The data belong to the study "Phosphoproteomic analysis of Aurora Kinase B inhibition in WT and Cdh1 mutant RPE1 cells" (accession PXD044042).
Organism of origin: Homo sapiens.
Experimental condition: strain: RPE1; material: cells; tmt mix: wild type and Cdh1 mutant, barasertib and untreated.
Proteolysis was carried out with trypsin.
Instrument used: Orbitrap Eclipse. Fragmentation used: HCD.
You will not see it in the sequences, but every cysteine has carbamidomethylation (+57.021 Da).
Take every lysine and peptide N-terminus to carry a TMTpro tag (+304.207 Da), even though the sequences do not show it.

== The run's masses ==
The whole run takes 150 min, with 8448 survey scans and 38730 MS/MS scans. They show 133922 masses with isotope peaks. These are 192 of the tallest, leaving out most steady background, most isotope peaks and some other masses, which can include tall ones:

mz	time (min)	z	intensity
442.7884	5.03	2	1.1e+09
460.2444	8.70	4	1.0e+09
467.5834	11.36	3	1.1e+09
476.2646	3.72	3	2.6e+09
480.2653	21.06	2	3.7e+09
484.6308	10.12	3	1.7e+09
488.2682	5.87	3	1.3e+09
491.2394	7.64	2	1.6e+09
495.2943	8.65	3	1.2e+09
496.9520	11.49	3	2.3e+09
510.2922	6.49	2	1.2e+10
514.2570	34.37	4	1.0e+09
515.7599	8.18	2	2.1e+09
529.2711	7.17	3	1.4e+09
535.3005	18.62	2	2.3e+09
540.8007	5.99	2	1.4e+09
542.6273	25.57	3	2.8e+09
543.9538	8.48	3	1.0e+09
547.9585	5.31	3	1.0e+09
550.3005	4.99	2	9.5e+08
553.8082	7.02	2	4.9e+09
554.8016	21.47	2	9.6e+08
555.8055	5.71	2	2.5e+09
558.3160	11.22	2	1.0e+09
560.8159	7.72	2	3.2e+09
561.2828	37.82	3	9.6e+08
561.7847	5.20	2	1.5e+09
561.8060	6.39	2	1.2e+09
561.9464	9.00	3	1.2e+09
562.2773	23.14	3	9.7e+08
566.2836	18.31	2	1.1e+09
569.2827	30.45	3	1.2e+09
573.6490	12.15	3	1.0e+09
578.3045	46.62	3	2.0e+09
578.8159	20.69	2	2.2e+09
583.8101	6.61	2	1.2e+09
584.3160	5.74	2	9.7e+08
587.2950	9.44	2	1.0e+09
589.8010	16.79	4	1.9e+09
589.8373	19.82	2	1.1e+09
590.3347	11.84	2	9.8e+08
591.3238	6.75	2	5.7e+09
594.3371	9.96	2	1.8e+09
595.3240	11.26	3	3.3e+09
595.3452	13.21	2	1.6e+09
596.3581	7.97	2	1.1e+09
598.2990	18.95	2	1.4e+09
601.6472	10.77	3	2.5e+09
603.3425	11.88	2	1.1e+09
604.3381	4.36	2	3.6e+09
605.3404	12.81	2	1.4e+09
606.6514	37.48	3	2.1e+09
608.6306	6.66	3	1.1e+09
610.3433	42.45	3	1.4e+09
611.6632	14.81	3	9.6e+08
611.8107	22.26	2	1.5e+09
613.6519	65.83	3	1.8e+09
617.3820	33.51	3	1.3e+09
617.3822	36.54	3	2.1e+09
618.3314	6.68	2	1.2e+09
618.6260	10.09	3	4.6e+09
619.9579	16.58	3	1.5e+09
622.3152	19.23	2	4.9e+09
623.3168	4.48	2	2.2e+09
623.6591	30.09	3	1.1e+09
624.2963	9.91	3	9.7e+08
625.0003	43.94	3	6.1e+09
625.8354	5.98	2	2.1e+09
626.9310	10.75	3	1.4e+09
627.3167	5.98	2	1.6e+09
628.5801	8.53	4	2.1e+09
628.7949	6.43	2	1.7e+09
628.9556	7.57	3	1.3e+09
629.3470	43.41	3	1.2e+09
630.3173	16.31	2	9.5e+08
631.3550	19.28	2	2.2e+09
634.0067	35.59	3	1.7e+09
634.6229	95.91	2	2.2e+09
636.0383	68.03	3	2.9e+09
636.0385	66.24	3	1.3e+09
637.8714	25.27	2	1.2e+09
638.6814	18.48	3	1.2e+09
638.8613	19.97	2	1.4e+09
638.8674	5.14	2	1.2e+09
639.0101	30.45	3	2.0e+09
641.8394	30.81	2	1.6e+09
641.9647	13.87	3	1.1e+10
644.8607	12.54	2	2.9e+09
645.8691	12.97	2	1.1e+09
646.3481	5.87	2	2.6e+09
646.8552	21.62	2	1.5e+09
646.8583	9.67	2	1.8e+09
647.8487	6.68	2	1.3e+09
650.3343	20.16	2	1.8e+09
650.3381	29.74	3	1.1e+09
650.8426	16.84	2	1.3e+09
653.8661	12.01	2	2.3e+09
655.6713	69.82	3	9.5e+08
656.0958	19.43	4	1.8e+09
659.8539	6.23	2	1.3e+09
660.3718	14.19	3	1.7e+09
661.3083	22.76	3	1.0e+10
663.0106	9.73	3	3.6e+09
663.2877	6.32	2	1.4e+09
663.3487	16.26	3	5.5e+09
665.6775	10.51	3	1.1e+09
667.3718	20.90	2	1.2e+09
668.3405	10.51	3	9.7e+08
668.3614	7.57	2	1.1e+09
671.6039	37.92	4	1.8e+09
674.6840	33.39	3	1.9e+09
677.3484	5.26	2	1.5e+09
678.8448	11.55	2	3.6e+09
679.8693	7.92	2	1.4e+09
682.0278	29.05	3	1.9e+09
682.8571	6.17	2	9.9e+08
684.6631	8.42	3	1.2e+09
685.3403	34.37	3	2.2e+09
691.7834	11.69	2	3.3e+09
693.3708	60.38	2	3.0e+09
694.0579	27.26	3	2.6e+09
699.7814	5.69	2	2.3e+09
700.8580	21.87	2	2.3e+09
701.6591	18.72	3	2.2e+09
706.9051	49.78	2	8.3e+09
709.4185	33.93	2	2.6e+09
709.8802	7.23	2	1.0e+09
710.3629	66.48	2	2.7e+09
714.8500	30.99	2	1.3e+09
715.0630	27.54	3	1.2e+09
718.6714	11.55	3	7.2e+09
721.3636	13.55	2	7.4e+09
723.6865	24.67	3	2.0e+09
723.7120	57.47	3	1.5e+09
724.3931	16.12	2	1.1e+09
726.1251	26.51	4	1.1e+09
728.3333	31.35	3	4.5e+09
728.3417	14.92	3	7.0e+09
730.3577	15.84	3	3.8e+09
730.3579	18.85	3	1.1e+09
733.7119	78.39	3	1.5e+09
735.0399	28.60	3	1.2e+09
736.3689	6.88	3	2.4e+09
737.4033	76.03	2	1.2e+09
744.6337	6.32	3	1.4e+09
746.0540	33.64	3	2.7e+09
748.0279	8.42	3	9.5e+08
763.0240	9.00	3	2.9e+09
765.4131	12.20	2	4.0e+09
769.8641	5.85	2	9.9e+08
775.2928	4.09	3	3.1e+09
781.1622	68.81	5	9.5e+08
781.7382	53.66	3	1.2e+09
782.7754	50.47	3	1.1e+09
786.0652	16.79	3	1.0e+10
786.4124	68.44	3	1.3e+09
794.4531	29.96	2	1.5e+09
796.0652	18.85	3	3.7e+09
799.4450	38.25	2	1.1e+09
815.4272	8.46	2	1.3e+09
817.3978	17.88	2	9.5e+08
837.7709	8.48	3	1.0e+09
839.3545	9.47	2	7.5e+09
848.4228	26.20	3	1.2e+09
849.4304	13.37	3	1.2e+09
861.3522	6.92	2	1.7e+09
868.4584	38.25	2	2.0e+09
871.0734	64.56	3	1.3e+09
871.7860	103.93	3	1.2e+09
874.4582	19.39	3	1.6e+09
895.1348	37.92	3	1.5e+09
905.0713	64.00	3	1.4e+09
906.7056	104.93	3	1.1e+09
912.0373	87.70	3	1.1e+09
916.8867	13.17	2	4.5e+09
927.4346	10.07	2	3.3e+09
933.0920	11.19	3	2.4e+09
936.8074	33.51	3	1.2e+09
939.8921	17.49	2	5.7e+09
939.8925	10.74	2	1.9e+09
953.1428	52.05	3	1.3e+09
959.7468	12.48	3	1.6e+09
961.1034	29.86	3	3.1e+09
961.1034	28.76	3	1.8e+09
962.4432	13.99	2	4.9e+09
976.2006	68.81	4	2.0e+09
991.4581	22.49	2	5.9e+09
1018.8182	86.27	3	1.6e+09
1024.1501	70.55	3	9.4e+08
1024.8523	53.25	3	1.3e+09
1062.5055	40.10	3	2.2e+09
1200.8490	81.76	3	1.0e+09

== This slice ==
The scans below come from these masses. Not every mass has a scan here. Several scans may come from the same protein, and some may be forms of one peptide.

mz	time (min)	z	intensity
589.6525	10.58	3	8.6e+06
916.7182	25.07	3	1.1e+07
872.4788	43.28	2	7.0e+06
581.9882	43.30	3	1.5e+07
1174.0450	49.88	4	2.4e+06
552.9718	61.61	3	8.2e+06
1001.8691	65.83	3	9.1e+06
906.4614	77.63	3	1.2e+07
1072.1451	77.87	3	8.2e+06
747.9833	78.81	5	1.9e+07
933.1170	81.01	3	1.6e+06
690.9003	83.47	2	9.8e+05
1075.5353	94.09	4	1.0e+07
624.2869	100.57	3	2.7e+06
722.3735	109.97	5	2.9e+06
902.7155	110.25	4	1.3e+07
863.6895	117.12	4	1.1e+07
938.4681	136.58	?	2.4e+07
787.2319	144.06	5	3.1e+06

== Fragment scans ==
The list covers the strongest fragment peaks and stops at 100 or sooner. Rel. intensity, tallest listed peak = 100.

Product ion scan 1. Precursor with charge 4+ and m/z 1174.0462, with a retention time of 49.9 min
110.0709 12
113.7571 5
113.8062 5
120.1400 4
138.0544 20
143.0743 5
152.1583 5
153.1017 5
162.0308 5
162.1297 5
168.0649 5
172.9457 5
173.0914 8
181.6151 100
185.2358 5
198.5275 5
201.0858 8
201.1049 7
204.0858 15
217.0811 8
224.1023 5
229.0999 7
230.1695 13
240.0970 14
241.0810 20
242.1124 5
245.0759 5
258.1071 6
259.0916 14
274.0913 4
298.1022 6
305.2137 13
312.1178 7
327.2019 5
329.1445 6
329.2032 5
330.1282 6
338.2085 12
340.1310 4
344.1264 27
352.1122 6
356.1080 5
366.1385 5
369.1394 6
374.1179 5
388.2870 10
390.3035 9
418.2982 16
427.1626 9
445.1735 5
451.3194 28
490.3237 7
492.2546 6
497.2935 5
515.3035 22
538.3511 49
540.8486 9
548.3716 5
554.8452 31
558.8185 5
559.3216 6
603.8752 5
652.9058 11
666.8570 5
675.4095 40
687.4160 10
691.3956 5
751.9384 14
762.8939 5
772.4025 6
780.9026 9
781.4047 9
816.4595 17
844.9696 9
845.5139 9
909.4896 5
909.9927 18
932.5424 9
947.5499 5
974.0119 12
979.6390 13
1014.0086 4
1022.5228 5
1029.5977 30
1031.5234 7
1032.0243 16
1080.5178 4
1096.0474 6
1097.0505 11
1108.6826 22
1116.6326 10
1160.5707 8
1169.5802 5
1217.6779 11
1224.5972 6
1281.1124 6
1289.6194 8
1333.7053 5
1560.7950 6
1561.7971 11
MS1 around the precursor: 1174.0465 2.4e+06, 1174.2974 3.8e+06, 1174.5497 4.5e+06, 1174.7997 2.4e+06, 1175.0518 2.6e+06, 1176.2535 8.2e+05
Matches:
* IKEEPVS[+79.9663]EEGEEDEEQEAEEEPMDTSPSGLHSK [near certain]
Assigned peaks: 451.3194 = y1, 538.3511 = y2, 675.4095 = y3, 338.2085 = y3++, 845.5139 = y5, 932.5424 = y6, 1029.5977 = y7, 515.3035 = y7++, 1116.6326 = y8, 558.8185 = y8++, 1217.6779 = y9, 666.8570 = y10++, 1560.7950 = y12, 780.9026 = y12++, 418.2982 = b1, 979.6390 = b3, 490.3237 = b3++, 1108.6826 = b4, 554.8452 = b4++, 652.9058 = b6++, 1080.5178 = b13++, 329.2032 = y3-H2O++, 687.4160 = b7-H3PO4++, 751.9384 = b8-H3PO4++, 816.4595 = b9-H3PO4++, 844.9696 = b10-H3PO4++, 909.4896 = b11-H3PO4++, 974.0119 = b12-H3PO4++, 1031.5234 = b13-H3PO4++, 1096.0474 = b14-H3PO4++, 1160.5707 = b15-H3PO4++, 1224.5972 = b16-H3PO4++, 390.3035 = a1, 173.0914 = EA-CO internal, 201.0858 = EA internal, 201.1049 = PM-CO internal, 217.0811 = DT internal, 224.1023 = PSG-H2O internal, 229.0999 = PM internal, 240.0970 = EQ-H2O internal, 241.0810 = EE-H2O internal, 242.1124 = PSG internal, 245.0759 = ED internal, 258.1071 = EQ internal, 259.0916 = EE internal, 312.1178 = EAE-H2O internal, 329.1445 = QEA internal, 330.1282 = EAE internal, 344.1264 = PMD internal, 356.1080 = EED-H2O internal, 374.1179 = EED internal, 445.1735 = PMDT internal, 492.2546 = PSGLH internal, 691.3956 = KEE internal, 110.0709 = H immonium, 305.2137 = intact tag, 559.3216 = y8++ M+1, 781.4047 = y12++ M+1, 1032.0243 = b13-H3PO4++ M+1, 1561.7971 = y12 M+1

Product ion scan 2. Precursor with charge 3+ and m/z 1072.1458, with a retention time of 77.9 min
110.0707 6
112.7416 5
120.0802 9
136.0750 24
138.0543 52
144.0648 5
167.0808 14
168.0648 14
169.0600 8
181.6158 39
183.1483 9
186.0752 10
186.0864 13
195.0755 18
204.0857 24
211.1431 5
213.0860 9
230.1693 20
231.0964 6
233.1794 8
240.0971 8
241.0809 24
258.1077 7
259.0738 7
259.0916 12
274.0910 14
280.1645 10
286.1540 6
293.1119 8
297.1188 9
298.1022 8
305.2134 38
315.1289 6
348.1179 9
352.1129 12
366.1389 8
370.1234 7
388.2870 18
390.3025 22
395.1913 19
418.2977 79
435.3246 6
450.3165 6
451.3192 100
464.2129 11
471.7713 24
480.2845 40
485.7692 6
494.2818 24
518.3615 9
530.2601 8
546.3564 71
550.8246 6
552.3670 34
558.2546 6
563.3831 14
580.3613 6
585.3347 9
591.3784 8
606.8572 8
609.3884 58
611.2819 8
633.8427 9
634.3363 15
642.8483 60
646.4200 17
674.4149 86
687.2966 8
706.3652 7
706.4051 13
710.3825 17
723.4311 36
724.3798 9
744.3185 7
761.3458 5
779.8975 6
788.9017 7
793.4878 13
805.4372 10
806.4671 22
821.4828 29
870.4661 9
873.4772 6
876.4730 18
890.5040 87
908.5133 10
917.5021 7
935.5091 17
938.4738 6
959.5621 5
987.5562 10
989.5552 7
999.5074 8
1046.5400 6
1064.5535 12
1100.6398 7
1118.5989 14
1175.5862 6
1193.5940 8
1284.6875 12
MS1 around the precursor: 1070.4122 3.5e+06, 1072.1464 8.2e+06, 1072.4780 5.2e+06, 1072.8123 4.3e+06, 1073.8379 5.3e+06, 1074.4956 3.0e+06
Matches:
* LQQFS[+79.9663]PLS[+79.9663]DYEGQEEEM[+15.9949]NGTK [likely]
* LQQFS[+79.9663]PLSDY[+79.9663]EGQEEEM[+15.9949]NGTK [long shot]
Assigned peaks (best match): 451.3192 = y1, 552.3670 = y2, 609.3884 = y3, 723.4311 = y4, 870.4661 = y5, 999.5074 = y6, 418.2977 = b1, 546.3564 = b2, 674.4149 = b3, 821.4828 = b4, 591.3784 = y3-H2O, 706.4051 = y4-NH3, 806.4671 = y5-CH4SO, 935.5091 = y6-CH4SO, 1064.5535 = y7-CH4SO, 1193.5940 = y8-CH4SO, 890.5040 = b5-H3PO4, 987.5562 = b6-H3PO4, 1100.6398 = b7-H3PO4, 390.3025 = a1, 518.3615 = a2, 646.4200 = a3, 793.4878 = a4, 183.1483 = PL-CO internal, 186.0864 = GQ internal, 211.1431 = PL internal, 231.0964 = EE-CO internal, 240.0971 = QE-H2O internal, 241.0809 = EE-H2O internal, 258.1077 = QE internal, 259.0916 = EE internal, 293.1119 = YE internal, 297.1188 = EGQ-H2O internal, 315.1289 = EGQ internal, 120.0802 = F immonium, 136.0750 = Y immonium, 305.2134 = intact tag

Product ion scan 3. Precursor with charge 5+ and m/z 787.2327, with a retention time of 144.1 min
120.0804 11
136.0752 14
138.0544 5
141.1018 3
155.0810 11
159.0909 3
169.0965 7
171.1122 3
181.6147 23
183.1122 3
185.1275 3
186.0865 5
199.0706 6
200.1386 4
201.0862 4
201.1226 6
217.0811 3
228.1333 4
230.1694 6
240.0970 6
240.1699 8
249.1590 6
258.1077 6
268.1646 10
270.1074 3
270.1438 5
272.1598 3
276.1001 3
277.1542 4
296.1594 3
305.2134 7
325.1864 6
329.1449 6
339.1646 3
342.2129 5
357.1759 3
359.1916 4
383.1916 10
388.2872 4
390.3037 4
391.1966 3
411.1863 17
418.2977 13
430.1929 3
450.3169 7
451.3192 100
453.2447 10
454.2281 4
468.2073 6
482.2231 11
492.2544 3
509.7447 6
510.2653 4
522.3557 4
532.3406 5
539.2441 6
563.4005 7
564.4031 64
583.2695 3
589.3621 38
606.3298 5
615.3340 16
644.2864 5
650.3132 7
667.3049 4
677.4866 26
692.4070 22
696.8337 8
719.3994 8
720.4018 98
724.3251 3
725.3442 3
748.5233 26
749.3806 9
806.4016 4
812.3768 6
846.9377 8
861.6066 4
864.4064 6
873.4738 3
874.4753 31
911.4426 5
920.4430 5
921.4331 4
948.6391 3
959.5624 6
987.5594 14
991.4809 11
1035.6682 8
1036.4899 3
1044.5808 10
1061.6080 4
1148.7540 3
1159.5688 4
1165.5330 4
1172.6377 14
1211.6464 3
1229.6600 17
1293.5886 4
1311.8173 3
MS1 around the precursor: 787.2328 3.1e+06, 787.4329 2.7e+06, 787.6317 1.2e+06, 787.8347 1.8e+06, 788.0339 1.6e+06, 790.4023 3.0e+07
Matches:
* LGGGMPGLGQGPPTDAPAVDTAEQVYISSLALLK [near certain]
Assigned peaks: 451.3192 = y1, 564.4031 = y2, 677.4866 = y3, 748.5233 = y4, 861.6066 = y5, 948.6391 = y6, 1035.6682 = y7, 1148.7540 = y8, 1311.8173 = y9, 418.2977 = b1, 532.3406 = b3, 589.3621 = b4, 720.4018 = b5, 874.4753 = b7, 987.5594 = b8, 1044.5808 = b9, 1172.6377 = b10, 1229.6600 = b11, 1211.6464 = b11-H2O, 390.3037 = a1, 692.4070 = a5, 959.5624 = a8, 141.1018 = AP-CO internal, 155.0810 = PG internal, 169.0965 = AP internal, 171.1122 = GL internal, 183.1122 = IS-H2O internal, 185.1275 = LA internal, 186.0865 = GQ internal, 199.0706 = TD-H2O internal, 200.1386 = QV-CO internal, 201.0862 = AE internal, 201.1226 = IS internal, 217.0811 = TD internal, 228.1333 = QV internal, 240.0970 = EQ-H2O internal, 249.1590 = YI-CO internal, 258.1077 = EQ internal, 268.1646 = PGL internal, 272.1598 = SLA internal, 277.1542 = YI internal, 296.1594 = PPT internal, 325.1864 = PGLG internal, 329.1449 = AEQ internal, 339.1646 = EQV-H2O internal, 357.1759 = EQV internal, 359.1916 = SSLA internal, 383.1916 = PAVD internal, 391.1966 = QVY internal, 411.1863 = PPTD internal, 430.1929 = TAEQ internal, 453.2447 = PGLGQ internal, 482.2231 = PPTDA internal, 510.2653 = PGLGQG internal, 136.0752 = Y immonium, 305.2134 = intact tag

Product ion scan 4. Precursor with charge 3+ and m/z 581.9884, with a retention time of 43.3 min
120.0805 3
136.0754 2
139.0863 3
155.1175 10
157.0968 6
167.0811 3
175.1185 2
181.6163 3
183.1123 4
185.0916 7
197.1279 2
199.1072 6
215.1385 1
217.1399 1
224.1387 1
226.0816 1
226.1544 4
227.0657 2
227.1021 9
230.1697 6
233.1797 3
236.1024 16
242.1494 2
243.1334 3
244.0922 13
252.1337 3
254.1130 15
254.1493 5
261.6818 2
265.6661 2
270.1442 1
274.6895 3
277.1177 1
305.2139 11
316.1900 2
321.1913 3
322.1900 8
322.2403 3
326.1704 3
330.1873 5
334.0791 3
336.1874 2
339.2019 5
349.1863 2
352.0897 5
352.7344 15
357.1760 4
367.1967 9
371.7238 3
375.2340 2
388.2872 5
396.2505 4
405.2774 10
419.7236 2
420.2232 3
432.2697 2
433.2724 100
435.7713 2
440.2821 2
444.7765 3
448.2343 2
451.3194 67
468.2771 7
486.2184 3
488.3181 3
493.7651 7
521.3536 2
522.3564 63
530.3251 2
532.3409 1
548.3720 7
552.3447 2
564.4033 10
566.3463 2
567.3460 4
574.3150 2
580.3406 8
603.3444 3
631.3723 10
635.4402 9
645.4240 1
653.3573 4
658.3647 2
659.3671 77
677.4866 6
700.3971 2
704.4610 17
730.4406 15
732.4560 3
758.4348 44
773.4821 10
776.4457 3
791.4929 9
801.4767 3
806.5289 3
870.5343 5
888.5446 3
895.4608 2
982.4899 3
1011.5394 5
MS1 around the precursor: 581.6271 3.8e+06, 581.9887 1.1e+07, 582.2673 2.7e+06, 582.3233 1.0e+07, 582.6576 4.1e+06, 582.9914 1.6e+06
Matches:
* QPEVPSS[+79.9663]LAK [very likely]
* QPEVPS[+79.9663]SLAK [long shot]
Assigned peaks (best match): 451.3194 = y1, 522.3564 = y2, 261.6818 = y2++, 635.4402 = y3, 493.7651 = y6++, 433.2724 = b1, 530.3251 = b2, 659.3671 = b3, 758.4348 = b4, 704.4610 = y4-H3PO4, 352.7344 = y4-H3PO4++, 791.4929 = y5-H3PO4, 396.2505 = y5-H3PO4++, 888.5446 = y6-H3PO4, 444.7765 = y6-H3PO4++, 1011.5394 = b7-H3PO4, 405.2774 = a1, 631.3723 = a3, 730.4406 = a4, 157.0968 = PS-CO internal, 167.0811 = PS-H2O internal, 185.0916 = PS internal, 197.1279 = VP internal, 199.1072 = PE-CO internal, 227.1021 = PE internal, 326.1704 = PEV internal, 334.0791 = PSS[+79.9663]-H2O internal, 352.0897 = PSS[+79.9663] internal, 305.2139 = intact tag

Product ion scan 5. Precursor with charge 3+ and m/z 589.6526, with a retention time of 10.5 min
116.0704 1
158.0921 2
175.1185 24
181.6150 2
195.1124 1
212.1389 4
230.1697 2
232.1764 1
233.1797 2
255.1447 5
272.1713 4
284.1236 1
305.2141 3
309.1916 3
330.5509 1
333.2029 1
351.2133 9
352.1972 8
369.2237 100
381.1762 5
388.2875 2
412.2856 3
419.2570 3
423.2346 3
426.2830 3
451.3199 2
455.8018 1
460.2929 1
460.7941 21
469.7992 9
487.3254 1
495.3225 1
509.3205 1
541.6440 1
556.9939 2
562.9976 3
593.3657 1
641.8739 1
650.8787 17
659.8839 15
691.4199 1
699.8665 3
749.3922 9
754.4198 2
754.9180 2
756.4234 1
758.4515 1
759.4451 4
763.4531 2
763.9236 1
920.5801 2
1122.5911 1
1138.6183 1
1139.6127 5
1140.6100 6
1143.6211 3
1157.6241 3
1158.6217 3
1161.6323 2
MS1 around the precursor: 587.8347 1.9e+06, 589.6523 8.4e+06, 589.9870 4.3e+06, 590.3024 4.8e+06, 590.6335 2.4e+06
Matches:
* NKS[+79.9663]PPADPPR [near certain]
Assigned peaks: 175.1185 = y1, 272.1713 = y2, 369.2237 = y3, 749.3922 = y7, 419.2570 = b1, 426.2830 = b2++, 699.8665 = b7++, 158.0921 = y1-NH3, 255.1447 = y2-NH3, 351.2133 = y3-H2O, 352.1972 = y3-NH3, 920.5801 = b3-H3PO4, 460.7941 = b3-H3PO4++, 509.3205 = b4-H3PO4++, 593.3657 = b6-H3PO4++, 650.8787 = b7-H3PO4++, 556.9939 = parent-H3PO4+++, 195.1124 = PP internal, 284.1236 = PAD internal, 381.1762 = PPAD internal, 305.2141 = intact tag

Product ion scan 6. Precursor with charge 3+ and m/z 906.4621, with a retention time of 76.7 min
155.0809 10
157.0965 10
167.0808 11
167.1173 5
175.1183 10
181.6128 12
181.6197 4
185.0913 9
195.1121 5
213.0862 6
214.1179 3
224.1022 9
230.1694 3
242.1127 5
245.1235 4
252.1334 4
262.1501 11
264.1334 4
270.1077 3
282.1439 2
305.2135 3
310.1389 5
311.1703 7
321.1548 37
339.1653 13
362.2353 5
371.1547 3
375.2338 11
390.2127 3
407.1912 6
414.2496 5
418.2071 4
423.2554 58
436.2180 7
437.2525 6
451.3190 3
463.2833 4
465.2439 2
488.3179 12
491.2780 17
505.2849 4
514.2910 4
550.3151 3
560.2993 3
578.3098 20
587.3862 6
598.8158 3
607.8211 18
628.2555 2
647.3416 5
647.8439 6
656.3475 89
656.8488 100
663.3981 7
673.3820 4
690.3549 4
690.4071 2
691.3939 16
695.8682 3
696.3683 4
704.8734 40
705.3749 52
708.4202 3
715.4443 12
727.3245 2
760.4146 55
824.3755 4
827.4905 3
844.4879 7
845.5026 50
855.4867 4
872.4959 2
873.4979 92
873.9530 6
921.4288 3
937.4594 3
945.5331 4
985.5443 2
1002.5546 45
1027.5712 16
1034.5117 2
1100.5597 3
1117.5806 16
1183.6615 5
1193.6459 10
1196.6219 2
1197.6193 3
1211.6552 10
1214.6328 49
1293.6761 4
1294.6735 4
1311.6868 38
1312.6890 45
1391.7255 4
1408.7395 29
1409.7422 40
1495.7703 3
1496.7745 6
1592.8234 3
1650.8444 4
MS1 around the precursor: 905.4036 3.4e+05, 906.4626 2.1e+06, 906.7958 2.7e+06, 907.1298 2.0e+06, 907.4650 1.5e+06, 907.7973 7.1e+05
Matches:
* GESLS[+79.9663]LPGPSPPPDGTEQVIISR [near certain]
Assigned peaks: 175.1183 = y1, 262.1501 = y2, 375.2338 = y3, 488.3179 = y4, 587.3862 = y5, 715.4443 = y6, 844.4879 = y7, 945.5331 = y8, 1002.5546 = y9, 1117.5806 = y10, 1214.6328 = y11, 607.8211 = y11++, 1311.6868 = y12, 656.3475 = y12++, 1408.7395 = y13, 704.8734 = y13++, 1495.7703 = y14, 1592.8234 = y15, 873.9530 = y17++, 362.2353 = b1, 491.2780 = b2, 578.3098 = b3, 691.3939 = b4, 245.1235 = y2-NH3, 1100.5597 = y10-NH3, 1196.6219 = y11-H2O, 598.8158 = y11-H2O++, 1293.6761 = y12-H2O, 647.3416 = y12-H2O++, 1391.7255 = y13-NH3, 695.8682 = y13-H2O++, 560.2993 = b3-H2O, 673.3820 = b4-H2O, 760.4146 = b5-H3PO4, 873.4979 = b6-H3PO4, 1027.5712 = b8-H3PO4, 1211.6552 = b10-H3PO4, 463.2833 = a2, 550.3151 = a3, 663.3981 = a4, 155.0809 = PG internal, 157.0965 = PS-CO internal, 167.0808 = PS-H2O internal, 167.1173 = PP-CO internal, 185.0913 = PS internal, 195.1121 = PP internal, 213.0862 = PD internal, 224.1022 = GPS-H2O internal, 242.1127 = GPS internal, 252.1334 = PGP internal, 264.1334 = PSP-H2O internal, 270.1077 = PDG internal, 282.1439 = PSP internal, 310.1389 = PPD internal, 339.1653 = PGPS internal, 371.1547 = PDGT internal, 407.1912 = PPPD internal, 436.2180 = PGPSP internal, 628.2555 = PDGTEQ internal, 305.2135 = intact tag, 647.8439 = y12-H2O++ M+1, 656.8488 = y12++ M+1, 696.3683 = y13-H2O++ M+1, 705.3749 = y13++ M+1, 1197.6193 = y11-H2O M+1, 1294.6735 = y12-H2O M+1, 1312.6890 = y12 M+1, 1409.7422 = y13 M+1

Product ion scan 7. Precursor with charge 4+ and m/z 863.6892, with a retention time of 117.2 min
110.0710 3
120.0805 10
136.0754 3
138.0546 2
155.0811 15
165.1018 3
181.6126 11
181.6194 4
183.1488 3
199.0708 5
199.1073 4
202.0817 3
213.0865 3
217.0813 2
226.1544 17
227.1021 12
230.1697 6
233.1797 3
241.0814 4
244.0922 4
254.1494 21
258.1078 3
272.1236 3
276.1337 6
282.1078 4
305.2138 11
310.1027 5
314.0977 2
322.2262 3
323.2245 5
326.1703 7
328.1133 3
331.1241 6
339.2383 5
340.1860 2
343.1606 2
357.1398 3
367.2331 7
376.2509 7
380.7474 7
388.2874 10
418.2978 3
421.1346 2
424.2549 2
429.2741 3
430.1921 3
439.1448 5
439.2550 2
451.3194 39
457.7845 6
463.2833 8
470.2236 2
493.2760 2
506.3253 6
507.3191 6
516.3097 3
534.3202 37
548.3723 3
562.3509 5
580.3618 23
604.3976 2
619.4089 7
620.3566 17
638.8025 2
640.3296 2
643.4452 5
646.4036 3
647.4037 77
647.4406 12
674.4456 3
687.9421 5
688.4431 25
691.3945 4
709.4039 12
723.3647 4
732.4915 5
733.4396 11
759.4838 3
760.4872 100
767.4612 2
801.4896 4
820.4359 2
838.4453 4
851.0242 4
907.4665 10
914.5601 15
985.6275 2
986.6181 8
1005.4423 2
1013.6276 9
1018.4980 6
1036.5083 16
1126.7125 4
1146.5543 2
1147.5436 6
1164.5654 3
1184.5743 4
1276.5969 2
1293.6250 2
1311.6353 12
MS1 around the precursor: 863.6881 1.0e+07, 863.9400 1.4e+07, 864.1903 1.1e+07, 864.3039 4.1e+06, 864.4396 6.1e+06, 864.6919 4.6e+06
Matches:
* ASAILPGVLGSETLSNEVFQES[+79.9663]EEEK [near certain]
Assigned peaks: 451.3194 = y1, 580.3618 = y2, 709.4039 = y3, 838.4453 = y4, 1005.4423 = y5, 376.2509 = b1, 463.2833 = b2, 534.3202 = b3, 647.4037 = b4, 760.4872 = b5, 914.5601 = b7, 1013.6276 = b8, 1126.7125 = b9, 562.3509 = y2-H2O, 691.3945 = y3-H2O, 820.4359 = y4-H2O, 907.4665 = y5-H3PO4, 1036.5083 = y6-H3PO4, 1164.5654 = y7-H3PO4, 1311.6353 = y8-H3PO4, 516.3097 = b3-H2O, 506.3253 = a3, 619.4089 = a4, 732.4915 = a5, 155.0811 = PG internal, 199.0708 = SE-H2O internal, 202.0817 = SN internal, 217.0813 = SE internal, 244.0922 = NE internal, 254.1494 = PGV internal, 258.1078 = QE internal, 276.1337 = FQ internal, 331.1241 = SNE internal, 343.1606 = NEV internal, 367.2331 = LPGV internal, 424.2549 = PGVLG internal, 430.1921 = SNEV internal, 120.0805 = F immonium, 305.2138 = intact tag

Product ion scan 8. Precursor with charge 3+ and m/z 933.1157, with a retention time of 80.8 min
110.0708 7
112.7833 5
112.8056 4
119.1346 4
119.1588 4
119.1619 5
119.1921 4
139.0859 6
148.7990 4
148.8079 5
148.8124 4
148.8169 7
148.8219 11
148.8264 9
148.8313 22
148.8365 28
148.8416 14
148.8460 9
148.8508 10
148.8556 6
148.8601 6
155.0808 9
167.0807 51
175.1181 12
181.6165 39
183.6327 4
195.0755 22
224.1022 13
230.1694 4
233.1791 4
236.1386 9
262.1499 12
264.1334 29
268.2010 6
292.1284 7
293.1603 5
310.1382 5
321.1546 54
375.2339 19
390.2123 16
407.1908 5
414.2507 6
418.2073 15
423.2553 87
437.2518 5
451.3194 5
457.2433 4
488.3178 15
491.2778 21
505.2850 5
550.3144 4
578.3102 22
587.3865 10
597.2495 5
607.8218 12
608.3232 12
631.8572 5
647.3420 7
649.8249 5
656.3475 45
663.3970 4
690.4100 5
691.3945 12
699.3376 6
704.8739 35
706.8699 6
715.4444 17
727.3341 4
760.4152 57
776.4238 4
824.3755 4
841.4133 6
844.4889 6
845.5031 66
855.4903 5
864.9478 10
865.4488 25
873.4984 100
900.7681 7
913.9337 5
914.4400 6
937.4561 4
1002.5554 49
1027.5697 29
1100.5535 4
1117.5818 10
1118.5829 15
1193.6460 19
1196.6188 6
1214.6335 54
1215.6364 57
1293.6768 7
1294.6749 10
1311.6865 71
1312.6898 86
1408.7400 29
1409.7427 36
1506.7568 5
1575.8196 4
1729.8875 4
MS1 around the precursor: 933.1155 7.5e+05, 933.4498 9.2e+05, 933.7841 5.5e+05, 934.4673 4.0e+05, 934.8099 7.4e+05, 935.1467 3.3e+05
Relative to scan 6, this peptide measures about 79.96 Da heavier. Shared peaks include that scan's y9, y10, y11, y11++, y12, y12++, y13 and y13++. Shifted by that mass, divided by the ion's charge: scan 6's y17++ to 913.9337.
Matches:
* GESLS[+79.9663]LPGPS[+79.9663]PPPDGTEQVIISR [near certain]
Assigned peaks: 175.1181 = y1, 262.1499 = y2, 375.2339 = y3, 488.3178 = y4, 587.3865 = y5, 715.4444 = y6, 844.4889 = y7, 1002.5554 = y9, 1117.5818 = y10, 1214.6335 = y11, 607.8218 = y11++, 1311.6865 = y12, 656.3475 = y12++, 1408.7400 = y13, 704.8739 = y13++, 913.9337 = y17++, 491.2778 = b2, 578.3102 = b3, 691.3945 = b4, 1100.5535 = y10-NH3, 1196.6188 = y11-H2O, 1293.6768 = y12-H2O, 647.3420 = y12-H2O++, 864.9478 = y17-H3PO4++, 760.4152 = b5-H3PO4, 873.4984 = b6-H3PO4, 1027.5697 = b8-H3PO4, 550.3144 = a3, 663.3970 = a4, 155.0808 = PG internal, 310.1382 = PPD internal, 407.1908 = PPPD internal, 597.2495 = PPDGTE internal, 608.3232 = y11++ M+1, 914.4400 = y17++ M+1, 1215.6364 = y11 M+1, 1294.6749 = y12-H2O M+1, 1312.6898 = y12 M+1, 1409.7427 = y13 M+1

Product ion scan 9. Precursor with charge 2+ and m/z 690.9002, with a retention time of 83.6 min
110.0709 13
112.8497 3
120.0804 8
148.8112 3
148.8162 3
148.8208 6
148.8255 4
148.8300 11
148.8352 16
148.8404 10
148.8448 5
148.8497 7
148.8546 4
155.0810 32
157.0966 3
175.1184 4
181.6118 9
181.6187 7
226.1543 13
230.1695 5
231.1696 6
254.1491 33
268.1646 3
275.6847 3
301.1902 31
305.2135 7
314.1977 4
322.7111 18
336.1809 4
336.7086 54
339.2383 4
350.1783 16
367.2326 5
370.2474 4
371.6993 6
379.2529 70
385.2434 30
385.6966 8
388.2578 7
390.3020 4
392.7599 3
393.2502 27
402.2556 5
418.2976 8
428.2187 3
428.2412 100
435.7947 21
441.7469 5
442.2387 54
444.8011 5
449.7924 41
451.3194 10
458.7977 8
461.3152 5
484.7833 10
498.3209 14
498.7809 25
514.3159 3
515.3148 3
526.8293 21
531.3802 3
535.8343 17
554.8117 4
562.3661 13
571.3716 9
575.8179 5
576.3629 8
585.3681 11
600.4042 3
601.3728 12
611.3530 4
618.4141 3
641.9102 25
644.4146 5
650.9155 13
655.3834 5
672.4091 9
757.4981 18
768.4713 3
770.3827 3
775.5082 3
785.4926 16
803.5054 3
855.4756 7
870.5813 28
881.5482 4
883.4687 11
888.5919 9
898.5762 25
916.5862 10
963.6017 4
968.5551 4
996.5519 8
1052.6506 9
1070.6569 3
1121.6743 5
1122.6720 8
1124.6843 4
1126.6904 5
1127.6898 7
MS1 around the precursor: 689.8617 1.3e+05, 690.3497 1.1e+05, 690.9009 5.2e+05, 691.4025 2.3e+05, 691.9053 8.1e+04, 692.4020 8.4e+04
Matches:
* RAS[+79.9663]AILPGVL [near certain]
Assigned peaks: 231.1696 = y2, 385.2434 = y4, 461.3152 = b1, 770.3827 = b4, 883.4687 = b5, 442.2387 = b5++, 996.5519 = b6, 498.7809 = b6++, 575.8179 = b8++, 367.2326 = y4-H2O, 601.3728 = b3-H3PO4, 672.4091 = b4-H3PO4, 785.4926 = b5-H3PO4, 393.2502 = b5-H3PO4++, 898.5762 = b6-H3PO4, 449.7924 = b6-H3PO4++, 1052.6506 = b8-H3PO4, 526.8293 = b8-H3PO4++, 576.3629 = b9-H3PO4++, 855.4756 = a5, 968.5551 = a6, 641.9102 = parent-H3PO4++, 254.1491 = PGV internal, 268.1646 = LPG internal, 305.2135 = intact tag

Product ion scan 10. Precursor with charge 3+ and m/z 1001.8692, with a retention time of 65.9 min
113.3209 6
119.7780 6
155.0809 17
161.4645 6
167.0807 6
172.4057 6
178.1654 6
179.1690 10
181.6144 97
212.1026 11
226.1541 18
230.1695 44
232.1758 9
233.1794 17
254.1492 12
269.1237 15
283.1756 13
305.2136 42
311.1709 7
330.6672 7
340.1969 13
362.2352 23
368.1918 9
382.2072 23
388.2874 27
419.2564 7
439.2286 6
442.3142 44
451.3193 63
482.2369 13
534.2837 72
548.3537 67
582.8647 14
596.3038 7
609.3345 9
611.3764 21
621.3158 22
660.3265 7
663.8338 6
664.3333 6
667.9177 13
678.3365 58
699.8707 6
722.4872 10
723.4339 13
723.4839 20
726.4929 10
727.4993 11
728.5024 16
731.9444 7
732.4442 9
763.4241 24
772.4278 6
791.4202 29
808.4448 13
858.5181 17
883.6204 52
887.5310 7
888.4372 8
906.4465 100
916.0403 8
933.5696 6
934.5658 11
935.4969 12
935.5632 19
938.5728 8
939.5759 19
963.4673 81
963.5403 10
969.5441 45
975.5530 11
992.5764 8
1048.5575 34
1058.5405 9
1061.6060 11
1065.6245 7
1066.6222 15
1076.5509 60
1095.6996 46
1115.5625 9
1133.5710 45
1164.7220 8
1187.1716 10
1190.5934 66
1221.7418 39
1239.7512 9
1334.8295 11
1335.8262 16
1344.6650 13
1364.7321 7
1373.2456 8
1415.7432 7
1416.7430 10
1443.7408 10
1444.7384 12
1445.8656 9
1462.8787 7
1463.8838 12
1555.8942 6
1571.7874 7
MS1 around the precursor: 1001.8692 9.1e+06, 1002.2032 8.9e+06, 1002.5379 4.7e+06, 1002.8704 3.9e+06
Matches:
* GGDSGLDGLGGPGVQLGS[+79.9663]PDKK [near certain]
Assigned peaks: 451.3193 = y1, 883.6204 = y2, 442.3142 = y2++, 1095.6996 = y4, 548.3537 = y4++, 362.2352 = b1, 419.2564 = b2, 534.2837 = b3, 621.3158 = b4, 678.3365 = b5, 791.4202 = b6, 906.4465 = b7, 963.4673 = b8, 1076.5509 = b9, 1133.5710 = b10, 1190.5934 = b11, 1344.6650 = b13, 1443.7408 = b14, 1571.7874 = b15, 1164.7220 = y5-H3PO4, 582.8647 = y5-H3PO4++, 1221.7418 = y6-H3PO4, 611.3764 = y6-H3PO4++, 1334.8295 = y7-H3PO4, 667.9177 = y7-H3PO4++, 1462.8787 = y8-H3PO4, 731.9444 = y8-H3PO4++, 772.4278 = y8-NH3++, 858.5181 = y11-H3PO4++, 660.3265 = b5-H2O, 888.4372 = b7-H2O, 1058.5405 = b9-H2O, 1115.5625 = b10-H2O, 763.4241 = a6, 1048.5575 = a9, 1415.7432 = a14, 155.0809 = GP internal, 212.1026 = GGP internal, 254.1492 = PGV internal, 269.1237 = GGPG internal, 311.1709 = GPGV internal, 382.2072 = PGVQ internal, 305.2136 = intact tag, 732.4442 = y8-H3PO4++ M+1, 1335.8262 = y7-H3PO4 M+1, 1416.7430 = a14 M+1, 1444.7384 = b14 M+1, 1463.8838 = y8-H3PO4 M+1

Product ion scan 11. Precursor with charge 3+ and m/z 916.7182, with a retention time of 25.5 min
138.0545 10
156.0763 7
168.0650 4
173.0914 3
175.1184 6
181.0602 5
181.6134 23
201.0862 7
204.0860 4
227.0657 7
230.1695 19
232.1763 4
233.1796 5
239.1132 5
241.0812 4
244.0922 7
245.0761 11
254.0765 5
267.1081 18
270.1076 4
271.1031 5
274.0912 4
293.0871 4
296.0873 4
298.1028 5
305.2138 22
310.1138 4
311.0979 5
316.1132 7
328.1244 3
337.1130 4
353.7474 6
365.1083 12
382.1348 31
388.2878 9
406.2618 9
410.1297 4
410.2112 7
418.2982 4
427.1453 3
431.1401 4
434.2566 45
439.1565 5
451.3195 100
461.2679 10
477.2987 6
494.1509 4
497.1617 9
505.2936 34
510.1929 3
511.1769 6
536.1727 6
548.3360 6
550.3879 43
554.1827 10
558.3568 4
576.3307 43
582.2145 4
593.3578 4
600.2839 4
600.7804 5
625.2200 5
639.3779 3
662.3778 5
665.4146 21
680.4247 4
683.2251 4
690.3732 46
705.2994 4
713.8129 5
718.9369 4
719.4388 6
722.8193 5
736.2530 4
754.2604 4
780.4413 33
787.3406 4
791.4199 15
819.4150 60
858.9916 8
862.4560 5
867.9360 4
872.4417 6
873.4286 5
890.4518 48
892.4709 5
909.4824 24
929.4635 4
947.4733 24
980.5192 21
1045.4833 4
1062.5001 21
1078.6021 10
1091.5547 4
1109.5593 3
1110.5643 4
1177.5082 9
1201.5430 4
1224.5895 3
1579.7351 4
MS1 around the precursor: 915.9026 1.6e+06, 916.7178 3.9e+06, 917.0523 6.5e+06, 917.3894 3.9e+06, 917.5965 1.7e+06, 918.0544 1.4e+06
Matches:
* EAANEAGDS[+79.9663]S[+79.9663]QDEAEDDVK [near certain]
Assigned peaks: 451.3195 = y1, 550.3879 = y2, 665.4146 = y3, 780.4413 = y4, 909.4824 = y5, 980.5192 = y6, 1109.5593 = y7, 1224.5895 = y8, 434.2566 = b1, 505.2936 = b2, 576.3307 = b3, 690.3732 = b4, 819.4150 = b5, 890.4518 = b6, 947.4733 = b7, 1062.5001 = b8, 1091.5547 = y7-H2O, 872.4417 = b6-H2O, 873.4286 = b6-NH3, 929.4635 = b7-H2O, 1045.4833 = b8-NH3, 406.2618 = a1, 477.2987 = a2, 548.3360 = a3, 662.3778 = a4, 791.4199 = a5, 862.4560 = a6, 173.0914 = EA-CO internal, 201.0862 = EA internal, 227.0657 = DE-H2O internal, 244.0922 = NE internal, 245.0761 = DE internal, 298.1028 = DEA-H2O internal, 316.1132 = DEA internal, 431.1401 = AEDD internal, 305.2138 = intact tag, 1110.5643 = y7 M+1

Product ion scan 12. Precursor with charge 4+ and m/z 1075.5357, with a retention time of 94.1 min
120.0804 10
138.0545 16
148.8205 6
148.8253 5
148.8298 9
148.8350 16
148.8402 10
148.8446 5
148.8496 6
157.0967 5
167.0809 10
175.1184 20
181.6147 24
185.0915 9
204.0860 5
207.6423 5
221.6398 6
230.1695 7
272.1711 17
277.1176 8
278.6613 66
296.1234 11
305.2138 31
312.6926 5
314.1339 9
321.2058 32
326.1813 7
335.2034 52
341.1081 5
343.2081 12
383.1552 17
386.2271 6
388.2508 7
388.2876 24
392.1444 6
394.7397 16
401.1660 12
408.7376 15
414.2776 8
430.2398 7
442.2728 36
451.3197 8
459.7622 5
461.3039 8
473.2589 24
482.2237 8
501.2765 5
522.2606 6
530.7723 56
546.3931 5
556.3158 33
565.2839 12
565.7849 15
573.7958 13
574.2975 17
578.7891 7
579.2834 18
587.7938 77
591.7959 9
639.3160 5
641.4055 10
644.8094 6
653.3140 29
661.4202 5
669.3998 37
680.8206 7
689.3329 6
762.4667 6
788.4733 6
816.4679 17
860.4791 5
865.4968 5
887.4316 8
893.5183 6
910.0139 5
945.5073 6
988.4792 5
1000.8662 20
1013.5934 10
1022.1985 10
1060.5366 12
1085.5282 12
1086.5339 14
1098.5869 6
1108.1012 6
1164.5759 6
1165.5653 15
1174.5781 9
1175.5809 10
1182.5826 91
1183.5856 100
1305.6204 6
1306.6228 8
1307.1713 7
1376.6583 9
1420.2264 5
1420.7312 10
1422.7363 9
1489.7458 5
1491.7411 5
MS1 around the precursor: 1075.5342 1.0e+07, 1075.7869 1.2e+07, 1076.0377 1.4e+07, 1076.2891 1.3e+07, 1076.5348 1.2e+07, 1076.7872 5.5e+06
Matches:
* HNLFEDNMALPS[+79.9663]ESVSSLTDLKPPTGSNQASPAR [long shot]
* HNLFEDNMALPSES[+79.9663]VSSLTDLKPPTGSNQASPAR [long shot]
* HNLFEDNMALPSESVS[+79.9663]SLTDLKPPTGSNQASPAR [long shot]
* HNLFEDNMALPSESVSS[+79.9663]LTDLKPPTGSNQASPAR [long shot]
Assigned peaks (best match): 175.1184 = y1, 343.2081 = y3, 430.2398 = y4, 501.2765 = y5, 887.4316 = y9, 988.4792 = y10, 1085.5282 = y11, 1182.5826 = y12, 591.7959 = y12++, 442.2728 = b1, 221.6398 = b1++, 556.3158 = b2, 278.6613 = b2++, 669.3998 = b3, 335.2034 = b3++, 816.4679 = b4, 408.7376 = b4++, 945.5073 = b5, 473.2589 = b5++, 1060.5366 = b6, 530.7723 = b6++, 1174.5781 = b7, 587.7938 = b7++, 1305.6204 = b8, 653.3140 = b8++, 1376.6583 = b9, 1489.7458 = b10, 326.1813 = y3-NH3, 1164.5759 = y12-H2O, 1165.5653 = y12-NH3, 522.2606 = b6-NH3++, 578.7891 = b7-H2O++, 579.2834 = b7-NH3++, 414.2776 = a1, 641.4055 = a3, 788.4733 = a4, 157.0967 = SP-CO internal, 167.0809 = SP-H2O internal, 185.0915 = SP internal, 277.1176 = FE internal, 392.1444 = FED internal, 546.3931 = LK internal, 661.4202 = DLK internal, 762.4667 = TDLK internal, 120.0804 = F immonium, 305.2138 = intact tag, 1086.5339 = y11 M+1, 1175.5809 = b7 M+1, 1183.5856 = y12 M+1, 1306.6228 = b8 M+1

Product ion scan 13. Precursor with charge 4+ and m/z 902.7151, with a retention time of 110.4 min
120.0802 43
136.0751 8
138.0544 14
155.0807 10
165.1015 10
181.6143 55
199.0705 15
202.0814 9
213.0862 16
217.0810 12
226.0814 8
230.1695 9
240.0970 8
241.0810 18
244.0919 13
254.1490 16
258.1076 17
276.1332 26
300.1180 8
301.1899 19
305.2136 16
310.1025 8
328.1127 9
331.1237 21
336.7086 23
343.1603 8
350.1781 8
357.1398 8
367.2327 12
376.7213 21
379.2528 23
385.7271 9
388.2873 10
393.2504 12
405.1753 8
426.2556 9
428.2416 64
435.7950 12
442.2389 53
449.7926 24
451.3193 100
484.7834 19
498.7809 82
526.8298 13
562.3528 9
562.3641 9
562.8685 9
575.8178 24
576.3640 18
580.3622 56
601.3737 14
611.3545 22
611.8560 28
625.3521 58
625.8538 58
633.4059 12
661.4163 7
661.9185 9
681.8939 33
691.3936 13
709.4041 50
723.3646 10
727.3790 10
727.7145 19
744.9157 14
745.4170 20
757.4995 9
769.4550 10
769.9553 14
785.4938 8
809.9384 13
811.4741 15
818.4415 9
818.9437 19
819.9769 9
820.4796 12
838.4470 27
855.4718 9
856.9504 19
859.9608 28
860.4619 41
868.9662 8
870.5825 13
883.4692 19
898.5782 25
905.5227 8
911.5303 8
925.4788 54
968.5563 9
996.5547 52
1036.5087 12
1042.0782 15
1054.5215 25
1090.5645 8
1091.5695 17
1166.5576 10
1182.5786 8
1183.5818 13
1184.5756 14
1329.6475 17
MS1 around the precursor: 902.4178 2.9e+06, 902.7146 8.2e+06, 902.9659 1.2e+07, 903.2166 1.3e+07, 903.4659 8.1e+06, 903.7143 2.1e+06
Compared with scan 7, this peptide measures about 156.10 Da heavier. The peaks in common include that scan's y1, y2, y3 and y4.
Matches:
* RAS[+79.9663]AILPGVLGSETLSNEVFQESEEEK [near certain]
Assigned peaks: 451.3193 = y1, 580.3622 = y2, 709.4041 = y3, 838.4470 = y4, 925.4788 = y5, 1054.5215 = y6, 1182.5786 = y7, 1329.6475 = y8, 350.1781 = b3++, 883.4692 = b5, 442.2389 = b5++, 996.5547 = b6, 498.7809 = b6++, 575.8178 = b8++, 625.3521 = b9++, 681.8939 = b10++, 818.4415 = b13++, 868.9662 = b14++, 1090.5645 = b18++, 562.3528 = y2-H2O, 691.3936 = y3-H2O, 1036.5087 = y6-H2O, 601.3737 = b3-H3PO4, 301.1899 = b3-H3PO4++, 336.7086 = b4-H3PO4++, 785.4938 = b5-H3PO4, 393.2504 = b5-H3PO4++, 898.5782 = b6-H3PO4, 449.7926 = b6-H3PO4++, 526.8298 = b8-H3PO4++, 576.3640 = b9-H3PO4++, 661.4163 = b11-H3PO4++, 744.9157 = b12-H2O++, 769.4550 = b13-H3PO4++, 819.9769 = b14-H3PO4++, 859.9608 = b14-H2O++, 855.4718 = a5, 968.5563 = a6, 155.0807 = PG internal, 199.0705 = SE-H2O internal, 202.0814 = SN internal, 217.0810 = SE internal, 226.0814 = NE-H2O internal, 240.0970 = QE-H2O internal, 244.0919 = NE internal, 254.1490 = PGV internal, 258.1076 = QE internal, 276.1332 = FQ internal, 331.1237 = SNE internal, 343.1603 = NEV internal, 367.2327 = LPGV internal, 405.1753 = FQE internal, 120.0802 = F immonium, 305.2136 = intact tag, 625.8538 = b9++ M+1, 661.9185 = b11-H3PO4++ M+1, 745.4170 = b12-H2O++ M+1, 769.9553 = b13-H3PO4++ M+1, 820.4796 = b14-H3PO4++ M+1, 860.4619 = b14-H2O++ M+1

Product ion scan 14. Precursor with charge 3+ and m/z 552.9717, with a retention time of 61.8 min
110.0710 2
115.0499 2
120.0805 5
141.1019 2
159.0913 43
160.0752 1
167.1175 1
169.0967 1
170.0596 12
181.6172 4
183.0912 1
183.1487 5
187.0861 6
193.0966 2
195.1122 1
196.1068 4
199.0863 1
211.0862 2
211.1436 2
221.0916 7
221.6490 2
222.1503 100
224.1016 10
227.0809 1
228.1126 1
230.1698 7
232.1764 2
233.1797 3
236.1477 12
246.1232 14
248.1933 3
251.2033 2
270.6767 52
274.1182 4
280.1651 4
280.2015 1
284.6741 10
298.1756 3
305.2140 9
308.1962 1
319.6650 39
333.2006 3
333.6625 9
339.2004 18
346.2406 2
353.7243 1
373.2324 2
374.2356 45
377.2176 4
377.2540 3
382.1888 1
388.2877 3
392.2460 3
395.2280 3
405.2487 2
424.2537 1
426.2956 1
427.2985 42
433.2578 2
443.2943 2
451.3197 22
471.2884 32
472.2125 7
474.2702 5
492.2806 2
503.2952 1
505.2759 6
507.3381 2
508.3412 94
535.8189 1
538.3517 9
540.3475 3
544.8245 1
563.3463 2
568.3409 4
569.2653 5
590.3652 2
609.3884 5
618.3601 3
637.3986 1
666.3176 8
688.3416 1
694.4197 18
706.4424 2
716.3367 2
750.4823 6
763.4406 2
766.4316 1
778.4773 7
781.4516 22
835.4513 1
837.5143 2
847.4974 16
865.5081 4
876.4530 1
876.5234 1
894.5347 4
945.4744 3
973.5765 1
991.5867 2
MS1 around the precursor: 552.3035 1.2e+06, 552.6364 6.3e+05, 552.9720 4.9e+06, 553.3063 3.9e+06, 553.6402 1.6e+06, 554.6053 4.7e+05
Matches:
* S[+79.9663]PPPLSWGK [near certain]
Assigned peaks: 451.3197 = y1, 508.3412 = y2, 694.4197 = y3, 781.4516 = y4, 894.5347 = y5, 991.5867 = y6, 544.8245 = y7++, 472.2125 = b1, 569.2653 = b2, 666.3176 = b3, 876.4530 = b5, 339.2004 = y3-NH3++, 763.4406 = y4-H2O, 876.5234 = y5-H2O, 973.5765 = y6-H2O, 535.8189 = y7-H2O++, 471.2884 = b2-H3PO4, 568.3409 = b3-H3PO4, 778.4773 = b5-H3PO4, 865.5081 = b6-H3PO4, 945.4744 = b6-H2O, 280.1651 = PLS-H2O internal, 298.1756 = PLS internal, 308.1962 = PPL internal, 395.2280 = PPLS internal, 405.2487 = PPPL internal, 492.2806 = PPPLS internal, 159.0913 = W immonium, 305.2140 = intact tag

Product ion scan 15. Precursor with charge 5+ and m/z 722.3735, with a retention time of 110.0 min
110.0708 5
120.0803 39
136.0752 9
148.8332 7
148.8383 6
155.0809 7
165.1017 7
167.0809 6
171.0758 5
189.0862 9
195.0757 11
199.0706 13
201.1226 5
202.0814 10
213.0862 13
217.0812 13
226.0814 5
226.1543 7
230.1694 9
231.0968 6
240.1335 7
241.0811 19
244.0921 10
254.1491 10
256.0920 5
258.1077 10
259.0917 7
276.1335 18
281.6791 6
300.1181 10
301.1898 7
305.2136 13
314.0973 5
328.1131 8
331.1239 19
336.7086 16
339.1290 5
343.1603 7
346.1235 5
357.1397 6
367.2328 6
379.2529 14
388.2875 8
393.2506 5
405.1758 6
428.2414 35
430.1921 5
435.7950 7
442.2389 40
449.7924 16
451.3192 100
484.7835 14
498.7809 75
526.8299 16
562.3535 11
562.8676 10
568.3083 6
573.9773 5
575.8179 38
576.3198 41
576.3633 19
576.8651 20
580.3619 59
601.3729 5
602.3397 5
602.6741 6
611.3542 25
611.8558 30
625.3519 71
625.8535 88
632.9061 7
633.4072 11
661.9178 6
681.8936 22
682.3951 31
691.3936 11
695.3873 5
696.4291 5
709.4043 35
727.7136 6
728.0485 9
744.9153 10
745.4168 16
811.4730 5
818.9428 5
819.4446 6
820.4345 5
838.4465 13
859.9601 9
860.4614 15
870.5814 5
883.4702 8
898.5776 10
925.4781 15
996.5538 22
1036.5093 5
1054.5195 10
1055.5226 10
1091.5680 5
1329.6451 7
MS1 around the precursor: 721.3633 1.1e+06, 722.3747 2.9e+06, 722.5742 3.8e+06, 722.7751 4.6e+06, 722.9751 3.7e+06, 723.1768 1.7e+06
The same neutral mass as scan 13, in a different charge state and at about the same time. The peaks in common include scan 13's b10++, y1, y2, y3, y4, y5, y6 and y8.
Matches:
* RAS[+79.9663]AILPGVLGSETLSNEVFQESEEEK [near certain]
Assigned peaks: 451.3192 = y1, 580.3619 = y2, 709.4043 = y3, 838.4465 = y4, 925.4781 = y5, 1054.5195 = y6, 1329.6451 = y8, 883.4702 = b5, 442.2389 = b5++, 996.5538 = b6, 498.7809 = b6++, 575.8179 = b8++, 625.3519 = b9++, 681.8936 = b10++, 562.3535 = y2-H2O, 281.6791 = y2-H2O++, 691.3936 = y3-H2O, 820.4345 = y4-H2O, 1036.5093 = y6-H2O, 601.3729 = b3-H3PO4, 301.1898 = b3-H3PO4++, 336.7086 = b4-H3PO4++, 393.2506 = b5-H3PO4++, 898.5776 = b6-H3PO4, 449.7924 = b6-H3PO4++, 526.8299 = b8-H3PO4++, 576.3633 = b9-H3PO4++, 632.9061 = b10-H3PO4++, 744.9153 = b12-H2O++, 859.9601 = b14-H2O++, 155.0809 = PG internal, 189.0862 = SE-CO internal, 199.0706 = SE-H2O internal, 201.1226 = LS internal, 202.0814 = SN internal, 213.0862 = ET-H2O internal, 217.0812 = SE internal, 226.0814 = NE-H2O internal, 231.0968 = ET internal, 241.0811 = EE-H2O internal, 244.0921 = NE internal, 254.1491 = PGV internal, 258.1077 = QE internal, 259.0917 = EE internal, 276.1335 = FQ internal, 328.1131 = ESE-H2O internal, 331.1239 = SNE internal, 343.1603 = NEV internal, 346.1235 = ESE internal, 367.2328 = LPGV internal, 405.1758 = FQE internal, 430.1921 = SNEV internal, 120.0803 = F immonium, 305.2136 = intact tag, 576.3198 = b8++ M+1, 576.8651 = b9-H3PO4++ M+1, 625.8535 = b9++ M+1, 682.3951 = b10++ M+1, 745.4168 = b12-H2O++ M+1, 860.4614 = b14-H2O++ M+1, 1055.5226 = y6 M+1

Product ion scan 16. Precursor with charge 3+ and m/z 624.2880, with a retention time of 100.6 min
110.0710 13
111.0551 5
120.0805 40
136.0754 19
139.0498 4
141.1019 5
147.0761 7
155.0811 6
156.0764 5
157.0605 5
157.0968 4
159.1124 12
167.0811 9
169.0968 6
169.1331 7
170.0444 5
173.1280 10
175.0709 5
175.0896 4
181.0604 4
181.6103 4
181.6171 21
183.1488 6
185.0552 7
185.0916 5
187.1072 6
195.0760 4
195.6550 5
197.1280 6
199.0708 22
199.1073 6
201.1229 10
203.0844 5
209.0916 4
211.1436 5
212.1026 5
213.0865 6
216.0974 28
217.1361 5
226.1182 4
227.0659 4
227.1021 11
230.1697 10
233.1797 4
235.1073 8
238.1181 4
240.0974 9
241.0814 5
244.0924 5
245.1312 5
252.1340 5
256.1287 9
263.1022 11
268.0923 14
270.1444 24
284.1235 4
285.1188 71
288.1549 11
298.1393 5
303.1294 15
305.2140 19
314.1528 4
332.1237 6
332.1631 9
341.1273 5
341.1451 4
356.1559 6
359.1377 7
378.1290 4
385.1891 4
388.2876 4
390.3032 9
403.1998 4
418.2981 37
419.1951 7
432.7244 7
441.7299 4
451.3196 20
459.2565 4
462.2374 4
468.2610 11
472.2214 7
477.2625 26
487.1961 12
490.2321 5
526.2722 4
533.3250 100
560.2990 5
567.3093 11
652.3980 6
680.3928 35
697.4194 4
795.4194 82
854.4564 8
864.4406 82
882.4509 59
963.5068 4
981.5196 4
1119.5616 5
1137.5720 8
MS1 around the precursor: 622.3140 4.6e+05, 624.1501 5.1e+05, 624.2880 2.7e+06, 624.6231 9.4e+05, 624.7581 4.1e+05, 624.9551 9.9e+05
Matches:
* IDFDSVSSIMASS[+79.9663]Q [likely]
* IDFDSVSSIMAS[+79.9663]SQ [long shot]
Assigned peaks (best match): 147.0761 = y1, 418.2981 = b1, 533.3250 = b2, 680.3928 = b3, 795.4194 = b4, 882.4509 = b5, 981.5196 = b6, 216.0974 = y2-H3PO4, 303.1294 = y3-H3PO4, 864.4406 = b5-H2O, 963.5068 = b6-H2O, 1137.5720 = b8-H2O, 390.3032 = a1, 652.3980 = a3, 854.4564 = a5, 157.0605 = SS-H2O internal, 159.1124 = SV-CO internal, 169.0968 = SV-H2O internal, 173.1280 = SI-CO internal, 175.0709 = SS internal, 175.0896 = MA-CO internal, 187.1072 = SV internal, 201.1229 = SI internal, 203.0844 = MA internal, 217.1361 = IM-CO internal, 235.1073 = DF-CO internal, 245.1312 = IM internal, 263.1022 = DF internal, 270.1444 = SSI-H2O internal, 288.1549 = SSI internal, 314.1528 = SIM-H2O internal, 332.1631 = SIM internal, 378.1290 = DFD internal, 403.1998 = SIMA internal, 419.1951 = SSIM internal, 120.0805 = F immonium, 305.2140 = intact tag

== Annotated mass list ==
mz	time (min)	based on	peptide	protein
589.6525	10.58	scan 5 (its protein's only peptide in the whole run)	NKS[+79.9663]PPADPPR	BUB1B (rests on one peptide)
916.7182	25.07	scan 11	EAANEAGDS[+79.9663]S[+79.9663]QDEAEDDVK	POLR3E
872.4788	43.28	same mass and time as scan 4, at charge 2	QPEVPSS[+79.9663]LAK (site uncertain)	NIBAN1
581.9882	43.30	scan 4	QPEVPSS[+79.9663]LAK (site uncertain)	NIBAN1
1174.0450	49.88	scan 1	IKEEPVS[+79.9663]EEGEEDEEQEAEEEPMDTSPSGLHSK	POLR3E
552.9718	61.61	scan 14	S[+79.9663]PPPLSWGK	TASOR
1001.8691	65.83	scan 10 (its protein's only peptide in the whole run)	GGDSGLDGLGGPGVQLGS[+79.9663]PDKK	PYGO1 (rests on one peptide)
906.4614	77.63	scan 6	GESLS[+79.9663]LPGPSPPPDGTEQVIISR	NIBAN1
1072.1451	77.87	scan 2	LQQFS[+79.9663]PLS[+79.9663]DYEGQEEEM[+15.9949]NGTK (site uncertain)	TASOR
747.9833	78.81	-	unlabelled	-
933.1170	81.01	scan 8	GESLS[+79.9663]LPGPS[+79.9663]PPPDGTEQVIISR	NIBAN1
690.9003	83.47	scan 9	RAS[+79.9663]AILPGVL	NIBAN1
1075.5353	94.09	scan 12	HNLFEDNMALPS[+79.9663]ESVSSLTDLKPPTGSNQASPAR (site uncertain)	NIBAN1
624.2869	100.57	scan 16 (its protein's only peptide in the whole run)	IDFDSVSSIMASS[+79.9663]Q (site uncertain)	EIF3K (rests on one peptide)
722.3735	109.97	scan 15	RAS[+79.9663]AILPGVLGSETLSNEVFQESEEEK	NIBAN1
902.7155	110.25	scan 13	RAS[+79.9663]AILPGVLGSETLSNEVFQESEEEK	NIBAN1
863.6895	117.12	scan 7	ASAILPGVLGSETLSNEVFQES[+79.9663]EEEK	NIBAN1
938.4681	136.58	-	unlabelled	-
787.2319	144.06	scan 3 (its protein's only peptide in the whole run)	LGGGMPGLGQGPPTDAPAVDTAEQVYISSLALLK	PSMD14 (rests on one peptide)

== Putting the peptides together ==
- Scans 1 and 11: 2 peptides of DNA-directed RNA polymerase III subunit RPC5 (POLR3E, Q9NVU0). These scans cover residues 153-171 and 497-529 of its 708 residues.
- Scans 2 and 14: 2 peptides of Protein TASOR (TASOR, Q9UK61). These scans cover residues 629-649 and 1651-1659 of its 1670 residues.
- Scans 4, 6, 7, 8, 9, 12, 13 and 15: 6 peptides of Protein Niban 1 (NIBAN1, Q9BZQ8). These scans cover residues 566-659 of its 928 residues.